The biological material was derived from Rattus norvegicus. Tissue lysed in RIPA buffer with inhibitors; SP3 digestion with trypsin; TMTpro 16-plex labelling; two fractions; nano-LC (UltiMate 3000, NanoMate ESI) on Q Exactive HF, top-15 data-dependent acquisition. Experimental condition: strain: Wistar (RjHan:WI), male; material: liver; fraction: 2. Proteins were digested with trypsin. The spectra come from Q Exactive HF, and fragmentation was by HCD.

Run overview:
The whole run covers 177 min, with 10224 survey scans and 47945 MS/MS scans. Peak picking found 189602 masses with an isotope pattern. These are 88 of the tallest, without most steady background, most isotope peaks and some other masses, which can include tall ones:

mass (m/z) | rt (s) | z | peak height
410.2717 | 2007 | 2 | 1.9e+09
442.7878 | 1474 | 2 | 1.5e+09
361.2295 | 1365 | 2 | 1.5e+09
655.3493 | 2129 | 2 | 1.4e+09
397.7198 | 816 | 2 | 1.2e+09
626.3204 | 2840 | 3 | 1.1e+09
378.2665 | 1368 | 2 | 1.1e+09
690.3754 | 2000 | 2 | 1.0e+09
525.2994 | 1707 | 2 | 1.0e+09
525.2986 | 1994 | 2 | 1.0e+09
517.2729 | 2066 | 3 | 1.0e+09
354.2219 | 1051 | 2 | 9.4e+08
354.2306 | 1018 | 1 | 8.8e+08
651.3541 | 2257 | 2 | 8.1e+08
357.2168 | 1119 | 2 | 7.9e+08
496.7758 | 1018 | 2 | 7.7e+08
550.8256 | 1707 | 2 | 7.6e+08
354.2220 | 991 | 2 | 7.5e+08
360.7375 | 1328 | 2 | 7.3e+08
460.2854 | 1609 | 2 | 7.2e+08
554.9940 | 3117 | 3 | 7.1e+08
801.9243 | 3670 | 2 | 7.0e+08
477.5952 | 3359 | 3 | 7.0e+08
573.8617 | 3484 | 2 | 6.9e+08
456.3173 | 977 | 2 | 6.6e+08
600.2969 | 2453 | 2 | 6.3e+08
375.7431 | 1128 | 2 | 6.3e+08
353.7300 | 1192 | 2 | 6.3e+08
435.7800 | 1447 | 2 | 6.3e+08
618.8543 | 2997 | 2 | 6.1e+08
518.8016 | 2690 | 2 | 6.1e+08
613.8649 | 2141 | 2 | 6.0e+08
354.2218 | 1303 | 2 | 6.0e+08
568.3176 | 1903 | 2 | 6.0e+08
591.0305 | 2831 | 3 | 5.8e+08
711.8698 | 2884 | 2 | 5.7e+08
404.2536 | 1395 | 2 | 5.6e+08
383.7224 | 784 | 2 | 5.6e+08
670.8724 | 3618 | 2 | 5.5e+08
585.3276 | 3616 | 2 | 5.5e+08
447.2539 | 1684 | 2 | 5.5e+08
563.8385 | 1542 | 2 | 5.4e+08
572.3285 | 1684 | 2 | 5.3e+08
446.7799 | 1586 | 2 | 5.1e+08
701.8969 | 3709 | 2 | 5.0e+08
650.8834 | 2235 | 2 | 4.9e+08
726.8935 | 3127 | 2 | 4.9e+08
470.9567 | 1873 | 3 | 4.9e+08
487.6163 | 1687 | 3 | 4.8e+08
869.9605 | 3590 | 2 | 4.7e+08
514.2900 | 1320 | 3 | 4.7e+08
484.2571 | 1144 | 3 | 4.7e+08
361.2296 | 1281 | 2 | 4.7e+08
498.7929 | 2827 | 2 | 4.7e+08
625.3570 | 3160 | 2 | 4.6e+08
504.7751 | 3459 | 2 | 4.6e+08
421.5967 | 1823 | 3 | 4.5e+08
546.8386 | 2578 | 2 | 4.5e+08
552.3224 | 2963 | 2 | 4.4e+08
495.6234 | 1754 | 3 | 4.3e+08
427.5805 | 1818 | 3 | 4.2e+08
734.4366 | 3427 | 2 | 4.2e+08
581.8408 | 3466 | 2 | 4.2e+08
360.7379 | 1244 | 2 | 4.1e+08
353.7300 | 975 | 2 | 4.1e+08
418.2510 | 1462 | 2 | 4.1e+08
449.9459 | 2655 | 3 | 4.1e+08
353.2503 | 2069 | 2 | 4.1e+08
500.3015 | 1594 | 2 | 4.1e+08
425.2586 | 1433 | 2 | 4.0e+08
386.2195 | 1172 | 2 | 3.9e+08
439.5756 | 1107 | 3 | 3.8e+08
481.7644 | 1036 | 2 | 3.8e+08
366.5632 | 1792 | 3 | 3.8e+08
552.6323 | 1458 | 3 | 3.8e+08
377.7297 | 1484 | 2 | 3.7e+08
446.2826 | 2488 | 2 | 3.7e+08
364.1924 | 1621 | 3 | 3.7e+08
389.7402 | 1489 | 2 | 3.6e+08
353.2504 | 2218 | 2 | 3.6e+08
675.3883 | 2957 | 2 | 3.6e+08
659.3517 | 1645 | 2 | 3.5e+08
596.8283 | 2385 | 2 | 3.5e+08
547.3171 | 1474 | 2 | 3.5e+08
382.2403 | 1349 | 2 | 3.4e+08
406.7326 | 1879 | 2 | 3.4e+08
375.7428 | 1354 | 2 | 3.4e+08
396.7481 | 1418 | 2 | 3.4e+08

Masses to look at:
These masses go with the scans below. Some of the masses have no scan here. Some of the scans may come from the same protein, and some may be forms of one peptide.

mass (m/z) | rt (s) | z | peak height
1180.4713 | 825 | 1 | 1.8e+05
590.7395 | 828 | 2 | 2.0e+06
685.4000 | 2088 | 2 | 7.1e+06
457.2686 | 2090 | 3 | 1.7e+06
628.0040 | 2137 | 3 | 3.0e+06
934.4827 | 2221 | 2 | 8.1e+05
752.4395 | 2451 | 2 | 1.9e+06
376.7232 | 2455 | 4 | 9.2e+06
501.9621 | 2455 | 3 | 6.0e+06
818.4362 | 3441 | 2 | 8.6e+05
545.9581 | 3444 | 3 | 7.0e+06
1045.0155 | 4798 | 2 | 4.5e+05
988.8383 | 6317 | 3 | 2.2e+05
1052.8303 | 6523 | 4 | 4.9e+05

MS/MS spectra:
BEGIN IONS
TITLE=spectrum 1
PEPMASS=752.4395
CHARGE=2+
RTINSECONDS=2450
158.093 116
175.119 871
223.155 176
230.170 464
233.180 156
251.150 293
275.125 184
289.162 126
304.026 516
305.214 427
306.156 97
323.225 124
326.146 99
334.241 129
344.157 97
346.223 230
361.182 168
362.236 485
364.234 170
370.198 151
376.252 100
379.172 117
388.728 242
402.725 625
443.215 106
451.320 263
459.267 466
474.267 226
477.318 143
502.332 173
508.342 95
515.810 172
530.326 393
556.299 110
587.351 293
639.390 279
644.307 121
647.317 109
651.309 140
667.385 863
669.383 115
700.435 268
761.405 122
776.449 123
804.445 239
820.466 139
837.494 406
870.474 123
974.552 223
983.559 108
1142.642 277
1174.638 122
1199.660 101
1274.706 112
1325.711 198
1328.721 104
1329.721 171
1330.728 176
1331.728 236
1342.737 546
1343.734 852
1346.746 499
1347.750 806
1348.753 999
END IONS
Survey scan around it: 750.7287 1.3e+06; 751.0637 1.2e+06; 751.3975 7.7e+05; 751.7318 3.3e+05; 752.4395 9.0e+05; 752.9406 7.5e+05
Assignments:
y1: 175.119
y3: 361.182
y4: 474.267
y5: 587.351
y6: 700.435
y7: 837.494
y8: 974.552
y10: 1142.642
b1: 362.236
b3: 530.326
b4: 667.385
b5: 804.445
b5++: 402.725
b6++: 459.267
b7++: 515.810
y1-NH3: 158.093
y3-NH3: 344.157
y7-NH3: 820.466
a1: 334.241
a3: 502.332
a4: 639.390
a5: 776.449
int PAH: 306.156
int HLL: 364.234
int PAHH: 443.215
int HLLL: 477.318
int PAHHL: 556.299
int PAHHLL: 669.383
whole tag: 305.214
First choice: (tmtpro)-GPAHHLLLGER, probability 99%

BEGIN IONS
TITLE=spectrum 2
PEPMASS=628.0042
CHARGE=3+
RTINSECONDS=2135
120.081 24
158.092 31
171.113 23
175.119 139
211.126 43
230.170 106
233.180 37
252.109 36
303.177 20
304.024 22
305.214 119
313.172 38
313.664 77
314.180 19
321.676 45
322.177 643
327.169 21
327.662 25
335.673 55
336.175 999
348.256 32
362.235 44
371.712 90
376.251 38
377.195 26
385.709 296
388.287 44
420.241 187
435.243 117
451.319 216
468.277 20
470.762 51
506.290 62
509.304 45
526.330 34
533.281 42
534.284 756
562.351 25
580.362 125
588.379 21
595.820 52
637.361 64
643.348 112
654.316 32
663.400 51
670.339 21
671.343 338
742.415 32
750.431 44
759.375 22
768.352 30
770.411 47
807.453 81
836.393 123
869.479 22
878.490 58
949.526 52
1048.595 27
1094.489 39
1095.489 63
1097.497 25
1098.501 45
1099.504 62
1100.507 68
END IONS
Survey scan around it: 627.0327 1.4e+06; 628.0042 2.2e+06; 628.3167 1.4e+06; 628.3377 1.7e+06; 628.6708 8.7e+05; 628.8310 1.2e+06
Assignments:
y1: 451.319
y2: 580.362
b1: 420.241
b2: 534.284
b3: 671.343
b3++: 336.175
b4: 770.411
b4++: 385.709
b5: 869.479
b5++: 435.243
b6++: 470.762
y2-H2O: 562.351
y3-CH4SO: 663.400
y4-CH4SO: 750.431
y5-CH4SO: 807.453
y6-CH4SO: 878.490
y7-CH4SO: 949.526
y8-CH4SO: 1048.595
b3-NH3: 654.316
b3-H2O++: 327.169
b3-NH3++: 327.662
b4-NH3++: 377.195
a3: 643.348
a4: 742.415
int VA: 171.113
int NH: 252.109
whole tag: 305.214
First choice: (tmtpro)-DNHVVAAGSM(ox)EK(tmtpro), probability 99%

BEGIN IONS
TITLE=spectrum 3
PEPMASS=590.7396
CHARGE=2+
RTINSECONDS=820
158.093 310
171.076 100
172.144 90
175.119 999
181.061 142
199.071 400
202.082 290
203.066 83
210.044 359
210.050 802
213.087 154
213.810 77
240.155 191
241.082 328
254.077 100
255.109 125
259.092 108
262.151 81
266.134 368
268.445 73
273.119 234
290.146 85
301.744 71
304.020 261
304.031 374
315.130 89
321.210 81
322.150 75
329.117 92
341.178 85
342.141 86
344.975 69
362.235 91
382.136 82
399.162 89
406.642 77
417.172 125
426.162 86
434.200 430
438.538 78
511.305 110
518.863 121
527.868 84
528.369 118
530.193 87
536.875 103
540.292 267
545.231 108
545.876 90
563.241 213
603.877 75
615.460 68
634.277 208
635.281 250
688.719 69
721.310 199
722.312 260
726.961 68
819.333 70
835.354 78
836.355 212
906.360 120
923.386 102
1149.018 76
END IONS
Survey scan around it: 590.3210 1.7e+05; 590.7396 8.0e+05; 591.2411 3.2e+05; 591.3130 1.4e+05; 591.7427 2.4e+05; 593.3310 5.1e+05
Assignments:
y1: 175.119
y2: 290.146
y4: 434.200
y5: 563.241
y6: 634.277
y7: 721.310
y8: 835.354
b2: 259.092
y1-NH3: 158.093
y2-NH3: 273.119
y4-NH3: 417.172
y5-H2O: 545.231
b2-H2O: 241.082
First choice: (ac)-SESNSAEGSDR, probability 99%

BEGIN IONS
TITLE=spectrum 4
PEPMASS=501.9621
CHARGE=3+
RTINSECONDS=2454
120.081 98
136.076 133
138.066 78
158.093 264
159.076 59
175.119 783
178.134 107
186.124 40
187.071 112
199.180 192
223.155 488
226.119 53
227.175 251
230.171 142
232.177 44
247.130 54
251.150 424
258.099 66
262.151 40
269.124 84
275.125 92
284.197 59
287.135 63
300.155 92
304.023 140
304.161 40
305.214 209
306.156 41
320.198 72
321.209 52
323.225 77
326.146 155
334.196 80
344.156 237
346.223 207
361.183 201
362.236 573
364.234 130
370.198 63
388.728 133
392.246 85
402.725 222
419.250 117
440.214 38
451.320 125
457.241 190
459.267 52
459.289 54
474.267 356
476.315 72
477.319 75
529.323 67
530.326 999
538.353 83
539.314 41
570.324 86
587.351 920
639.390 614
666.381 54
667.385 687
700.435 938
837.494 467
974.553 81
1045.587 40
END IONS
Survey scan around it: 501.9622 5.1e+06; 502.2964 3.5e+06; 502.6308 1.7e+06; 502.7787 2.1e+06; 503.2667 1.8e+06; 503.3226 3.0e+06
Same neutral mass as scan 1, at another charge and at about the same time. The peaks in common include that scan's b6++, y1, y3, y4, y5, y6, y7 and y8.
Assignments:
y1: 175.119
y2: 304.161
y3: 361.183
y4: 474.267
y5: 587.351
y6: 700.435
y7: 837.494
y7++: 419.250
y8: 974.553
y9: 1045.587
b1: 362.236
b2: 459.289
b3: 530.326
b4: 667.385
b4++: 334.196
b5++: 402.725
b6++: 459.267
y1-NH3: 158.093
y2-NH3: 287.135
y3-NH3: 344.156
y4-NH3: 457.241
y5-NH3: 570.324
a4: 639.390
int GE-CO: 159.076
int GE: 187.071
int LL-CO: 199.180
int HL-CO: 223.155
int LL: 227.175
int HH-CO: 247.130
int HL: 251.150
int HH: 275.125
int LLG: 284.197
int LGE: 300.155
int PAH: 306.156
int HLL: 364.234
int HLLL: 477.319
whole tag: 305.214
First choice: (tmtpro)-GPAHHLLLGER, probability 99%

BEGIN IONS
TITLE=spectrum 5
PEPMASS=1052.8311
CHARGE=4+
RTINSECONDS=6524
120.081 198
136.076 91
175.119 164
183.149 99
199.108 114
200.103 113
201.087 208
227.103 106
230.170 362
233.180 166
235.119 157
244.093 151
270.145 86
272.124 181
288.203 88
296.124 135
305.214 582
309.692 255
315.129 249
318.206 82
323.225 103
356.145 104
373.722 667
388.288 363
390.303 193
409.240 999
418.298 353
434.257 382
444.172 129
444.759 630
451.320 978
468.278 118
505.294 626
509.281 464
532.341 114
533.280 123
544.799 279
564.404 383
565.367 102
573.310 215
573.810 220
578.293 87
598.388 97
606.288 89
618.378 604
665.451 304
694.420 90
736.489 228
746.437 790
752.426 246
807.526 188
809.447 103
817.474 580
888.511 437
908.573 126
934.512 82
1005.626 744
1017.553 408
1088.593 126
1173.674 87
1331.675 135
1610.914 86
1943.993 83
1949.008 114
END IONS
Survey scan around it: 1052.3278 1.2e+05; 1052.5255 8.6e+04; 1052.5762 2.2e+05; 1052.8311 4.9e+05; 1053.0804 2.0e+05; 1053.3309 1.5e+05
Assignments:
y1: 451.320
y2: 564.404
y3: 665.451
y4: 736.489
y5: 807.526
y6: 908.573
y7: 1005.626
y12: 1610.914
b1: 434.257
b2: 505.294
b3: 618.378
b4: 746.437
b5: 817.474
b6: 888.511
b7: 1017.553
b8: 1088.593
b11: 1331.675
int PT: 199.108
int QA: 200.103
int AE: 201.087
int PE: 227.103
int HP: 235.119
int GAD: 244.093
int PTA: 270.145
int AAE: 272.124
int AGAD: 315.129
int PEE: 356.145
int PEELH: 606.288
int NFK(tmtpro): 694.420
int DNFK(tmtpro): 809.447
imm. F: 120.081
whole tag: 305.214
First choice: (tmtpro)-EALQAAEAGADLVMLDNFK(tmtpro)PEELHPTAATLK(tmtpro) isolated at M+2, probability 98%

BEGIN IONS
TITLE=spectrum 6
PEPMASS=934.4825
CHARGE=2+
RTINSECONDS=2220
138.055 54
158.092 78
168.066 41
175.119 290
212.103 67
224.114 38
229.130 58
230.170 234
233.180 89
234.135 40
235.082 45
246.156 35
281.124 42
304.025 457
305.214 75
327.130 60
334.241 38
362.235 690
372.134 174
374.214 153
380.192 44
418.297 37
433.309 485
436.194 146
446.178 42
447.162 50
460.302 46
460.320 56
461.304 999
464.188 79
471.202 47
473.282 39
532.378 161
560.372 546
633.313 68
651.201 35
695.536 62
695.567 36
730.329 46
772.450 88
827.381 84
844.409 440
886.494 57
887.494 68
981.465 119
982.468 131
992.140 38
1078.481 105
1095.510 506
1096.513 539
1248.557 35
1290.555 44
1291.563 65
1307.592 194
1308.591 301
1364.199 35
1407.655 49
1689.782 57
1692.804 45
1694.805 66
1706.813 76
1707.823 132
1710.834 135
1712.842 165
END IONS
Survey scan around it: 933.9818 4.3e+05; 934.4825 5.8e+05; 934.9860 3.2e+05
Assignments:
y1: 175.119
y2: 246.156
y4: 374.214
y5: 473.282
y6: 633.313
y8: 844.409
y9: 981.465
y10: 1095.510
y12: 1307.592
b1: 362.235
b2: 461.304
b3: 560.372
b5: 772.450
b6: 886.494
y1-NH3: 158.092
y2-NH3: 229.130
y7-NH3: 730.329
y8-NH3: 827.381
y10-NH3: 1078.481
y12-NH3: 1290.555
a1: 334.241
a2: 433.309
a3: 532.378
int PN: 212.103
int PDN: 327.130
int PNC(cam): 372.134
int PDNH: 464.188
int PNC(cam)V: 471.202
whole tag: 305.214
b6 13C: 887.494
y9 13C: 982.468
y10 13C: 1096.513
y12-NH3 13C: 1291.563
y12 13C: 1308.591
First choice: (tmtpro)-GVVPDNHPNC(cam)VGAAR isolated at M+1, probability 99%

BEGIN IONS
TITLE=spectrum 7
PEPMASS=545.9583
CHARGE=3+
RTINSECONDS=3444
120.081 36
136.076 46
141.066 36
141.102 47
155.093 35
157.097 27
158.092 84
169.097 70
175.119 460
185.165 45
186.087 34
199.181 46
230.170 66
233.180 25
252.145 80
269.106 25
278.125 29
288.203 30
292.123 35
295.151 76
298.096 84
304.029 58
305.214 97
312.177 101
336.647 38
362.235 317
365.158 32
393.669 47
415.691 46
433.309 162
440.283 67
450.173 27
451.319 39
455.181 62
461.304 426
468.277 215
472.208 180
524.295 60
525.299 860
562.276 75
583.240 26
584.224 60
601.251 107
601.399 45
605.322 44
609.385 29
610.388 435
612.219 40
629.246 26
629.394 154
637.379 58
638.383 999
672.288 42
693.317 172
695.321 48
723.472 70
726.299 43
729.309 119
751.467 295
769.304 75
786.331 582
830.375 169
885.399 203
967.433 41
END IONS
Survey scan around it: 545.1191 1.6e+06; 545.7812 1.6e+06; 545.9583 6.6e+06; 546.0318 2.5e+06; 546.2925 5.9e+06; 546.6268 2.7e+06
Assignments:
y1: 175.119
y2: 312.177
y3: 472.208
y4: 601.251
y5: 672.288
y5++: 336.647
y6: 729.309
y6++: 365.158
y7: 786.331
y7++: 393.669
y8: 885.399
b1: 468.277
b2: 525.299
b3: 638.383
b4: 751.467
y1-NH3: 158.092
y2-NH3: 295.151
y3-NH3: 455.181
y4-H2O: 583.240
y4-NH3: 584.224
y4-H2O++: 292.123
y7-NH3: 769.304
a1: 440.283
a3: 610.388
a4: 723.472
int VG: 157.097
int GGA: 186.087
int C(cam)H: 298.096
imm. Y: 136.076
whole tag: 305.214
First choice: (tmtpro)-YGLLVGGAEC(cam)HR, probability 99%

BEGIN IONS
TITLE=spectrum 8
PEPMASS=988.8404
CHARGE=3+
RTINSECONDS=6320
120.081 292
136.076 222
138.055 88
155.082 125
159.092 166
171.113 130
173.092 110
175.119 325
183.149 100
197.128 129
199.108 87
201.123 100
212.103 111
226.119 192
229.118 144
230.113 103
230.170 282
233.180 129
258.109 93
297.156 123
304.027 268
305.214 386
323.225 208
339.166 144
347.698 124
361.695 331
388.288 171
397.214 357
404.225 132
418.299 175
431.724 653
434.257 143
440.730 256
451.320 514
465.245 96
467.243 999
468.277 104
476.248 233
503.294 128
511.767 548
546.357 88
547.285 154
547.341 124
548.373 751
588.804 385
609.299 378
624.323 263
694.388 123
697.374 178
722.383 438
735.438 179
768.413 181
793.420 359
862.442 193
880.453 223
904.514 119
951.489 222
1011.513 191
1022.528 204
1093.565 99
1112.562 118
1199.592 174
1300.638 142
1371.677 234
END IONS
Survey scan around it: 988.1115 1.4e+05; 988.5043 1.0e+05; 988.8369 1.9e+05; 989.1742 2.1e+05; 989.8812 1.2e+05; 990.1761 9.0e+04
Assignments:
y1: 175.119
y4: 404.225
y5: 503.294
y7: 697.374
y8: 768.413
y10: 1011.513
y11: 1112.562
y12: 1199.592
y13: 1300.638
y14: 1371.677
b1: 465.245
b3: 609.299
b4: 722.383
b5: 793.420
b6: 880.453
b7: 951.489
b8: 1022.528
b9: 1093.565
b6-H2O: 862.442
a4: 694.388
int ASA-H2O: 212.103
int ASA: 230.113
imm. W: 159.092
whole tag: 305.214
First choice: (tmtpro)-C(cam)SGIASAAATAVEVATSTGWAGHVAGTR isolated at M+1, probability 99%

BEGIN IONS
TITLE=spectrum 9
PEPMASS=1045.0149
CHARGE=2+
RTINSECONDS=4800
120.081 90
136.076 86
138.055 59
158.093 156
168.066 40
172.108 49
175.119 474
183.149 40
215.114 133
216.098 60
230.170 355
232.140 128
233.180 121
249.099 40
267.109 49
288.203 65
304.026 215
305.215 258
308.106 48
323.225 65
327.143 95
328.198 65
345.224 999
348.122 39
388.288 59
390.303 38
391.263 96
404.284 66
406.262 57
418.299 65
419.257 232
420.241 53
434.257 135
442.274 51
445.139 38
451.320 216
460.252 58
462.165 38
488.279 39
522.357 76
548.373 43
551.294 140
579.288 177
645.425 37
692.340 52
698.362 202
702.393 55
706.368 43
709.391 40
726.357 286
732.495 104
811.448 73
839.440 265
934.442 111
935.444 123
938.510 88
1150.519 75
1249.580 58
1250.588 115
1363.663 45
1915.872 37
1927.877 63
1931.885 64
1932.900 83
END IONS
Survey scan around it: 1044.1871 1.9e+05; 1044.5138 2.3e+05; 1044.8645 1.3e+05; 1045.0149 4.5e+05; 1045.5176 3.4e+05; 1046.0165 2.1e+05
Assignments:
y1: 175.119
y2: 232.140
y3: 345.224
y4: 460.252
y6: 692.340
y9: 934.442
y11: 1150.519
y12: 1249.580
b1: 419.257
b2: 579.288
b3: 726.357
b4: 839.440
b5: 938.510
y1-NH3: 158.093
y2-NH3: 215.114
y3-NH3: 328.198
a1: 391.263
a2: 551.294
a3: 698.362
a4: 811.448
int NT: 216.098
int C(cam)F: 308.106
int TMD: 348.122
int NTMD: 462.165
imm. F: 120.081
whole tag: 305.215
y9 13C: 935.444
y12 13C: 1250.588
First choice: (tmtpro)-NC(cam)FIVSEGANTMDIGR isolated at M+1, probability 99%

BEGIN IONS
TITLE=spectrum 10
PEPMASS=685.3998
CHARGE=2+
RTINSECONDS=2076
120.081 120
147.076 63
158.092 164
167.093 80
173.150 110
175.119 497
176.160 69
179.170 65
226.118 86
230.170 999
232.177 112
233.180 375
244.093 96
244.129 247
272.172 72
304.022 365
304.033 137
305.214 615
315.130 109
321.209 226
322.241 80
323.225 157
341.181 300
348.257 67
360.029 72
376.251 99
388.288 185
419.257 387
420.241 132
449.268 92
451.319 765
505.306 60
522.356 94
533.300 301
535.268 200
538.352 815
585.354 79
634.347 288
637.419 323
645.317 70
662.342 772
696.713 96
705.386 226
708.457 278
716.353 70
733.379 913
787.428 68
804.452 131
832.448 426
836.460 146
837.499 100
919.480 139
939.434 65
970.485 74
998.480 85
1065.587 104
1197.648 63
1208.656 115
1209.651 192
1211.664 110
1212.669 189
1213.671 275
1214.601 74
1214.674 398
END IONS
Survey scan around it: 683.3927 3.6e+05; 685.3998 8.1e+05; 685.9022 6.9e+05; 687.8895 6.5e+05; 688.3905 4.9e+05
Assignments:
y1: 451.319
y2: 538.352
y3: 637.419
y4: 708.457
y5: 837.499
b1: 419.257
b2: 533.300
b3: 662.342
b4: 733.379
b5: 832.448
b6: 919.480
b3-NH3: 645.317
b4-NH3: 716.353
a2: 505.306
a3: 634.347
a4: 705.386
a5: 804.452
int NEA: 315.130
whole tag: 305.214
First choice: (tmtpro)-NNEAVSK(tmtpro), probability 99%

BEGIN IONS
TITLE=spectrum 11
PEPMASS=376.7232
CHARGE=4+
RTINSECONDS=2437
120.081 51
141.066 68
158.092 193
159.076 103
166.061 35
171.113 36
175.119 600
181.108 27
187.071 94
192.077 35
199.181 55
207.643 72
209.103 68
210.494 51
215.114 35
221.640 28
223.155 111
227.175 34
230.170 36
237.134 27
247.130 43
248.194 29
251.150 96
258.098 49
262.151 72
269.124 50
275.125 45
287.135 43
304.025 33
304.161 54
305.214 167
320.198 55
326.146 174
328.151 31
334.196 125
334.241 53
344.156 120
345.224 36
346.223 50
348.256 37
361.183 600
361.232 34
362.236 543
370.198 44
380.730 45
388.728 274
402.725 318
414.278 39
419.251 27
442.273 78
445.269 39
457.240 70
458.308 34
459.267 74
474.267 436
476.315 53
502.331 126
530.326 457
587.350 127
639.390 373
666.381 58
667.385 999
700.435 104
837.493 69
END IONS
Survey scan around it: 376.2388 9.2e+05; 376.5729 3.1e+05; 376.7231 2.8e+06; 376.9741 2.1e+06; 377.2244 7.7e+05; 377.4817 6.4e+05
Same neutral mass as scan 1, at another charge and at about the same time. Recurring here: that scan's b5++, b6++, y1, y3, y4, y5, y6 and y7.
Assignments:
y1: 175.119
y2: 304.161
y3: 361.183
y4: 474.267
y5: 587.350
y6: 700.435
y7: 837.493
y7++: 419.251
y9++++: 262.151
b1: 362.236
b3: 530.326
b4: 667.385
b4++: 334.196
b5++: 402.725
b6++: 459.267
y1-NH3: 158.092
y2-NH3: 287.135
y3-NH3: 344.156
y4-NH3: 457.240
a1: 334.241
a3: 502.331
a4: 639.390
int GE-CO: 159.076
int LG: 171.113
int AH-CO: 181.108
int GE: 187.071
int LL-CO: 199.181
int AH: 209.103
int HL-CO: 223.155
int LL: 227.175
int HH-CO: 247.130
int HL: 251.150
int HH: 275.125
whole tag: 305.214
First choice: (tmtpro)-GPAHHLLLGER, probability 99%

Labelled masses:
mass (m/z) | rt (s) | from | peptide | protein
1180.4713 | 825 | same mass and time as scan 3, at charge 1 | (ac)-SESNSAEGSDR | Hacl1
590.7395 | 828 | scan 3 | (ac)-SESNSAEGSDR | Hacl1
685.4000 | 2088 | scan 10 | (tmtpro)-NNEAVSK(tmtpro) | Hacl1
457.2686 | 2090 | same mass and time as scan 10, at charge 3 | (tmtpro)-NNEAVSK(tmtpro) | Hacl1
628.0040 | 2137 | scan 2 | (tmtpro)-DNHVVAAGSM(ox)EK(tmtpro) | Qprt
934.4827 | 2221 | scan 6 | (tmtpro)-GVVPDNHPNC(cam)VGAAR isolated at M+1 | Hacl1
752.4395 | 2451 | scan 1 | (tmtpro)-GPAHHLLLGER | Qprt
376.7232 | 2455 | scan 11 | (tmtpro)-GPAHHLLLGER | Qprt
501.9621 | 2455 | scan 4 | (tmtpro)-GPAHHLLLGER | Qprt
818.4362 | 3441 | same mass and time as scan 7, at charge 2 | (tmtpro)-YGLLVGGAEC(cam)HR | Qprt
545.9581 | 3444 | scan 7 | (tmtpro)-YGLLVGGAEC(cam)HR | Qprt
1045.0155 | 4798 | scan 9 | (tmtpro)-NC(cam)FIVSEGANTMDIGR isolated at M+1 | Hacl1
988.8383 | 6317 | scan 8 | (tmtpro)-C(cam)SGIASAAATAVEVATSTGWAGHVAGTR isolated at M+1 | Qprt
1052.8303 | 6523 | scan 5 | (tmtpro)-EALQAAEAGADLVMLDNFK(tmtpro)PEELHPTAATLK(tmtpro) isolated at M+2 | Qprt

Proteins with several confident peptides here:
- Scans 1, 2, 4, 5, 7, 8 and 11: 5 peptides of Nicotinate-nucleotide pyrophosphorylase [carboxylating] (Qprt, Q5I0M2). These scans cover residues 92-102, 111-138, 150-161, 172-183 and 207-237 of its 299 residues.
- Scans 3, 6, 9 and 10: 4 peptides of 2-hydroxyacyl-CoA lyase 1 (Hacl1, Q8CHM7). These scans cover residues 2-12, 255-269, 362-368 and 394-409 of its 581 residues.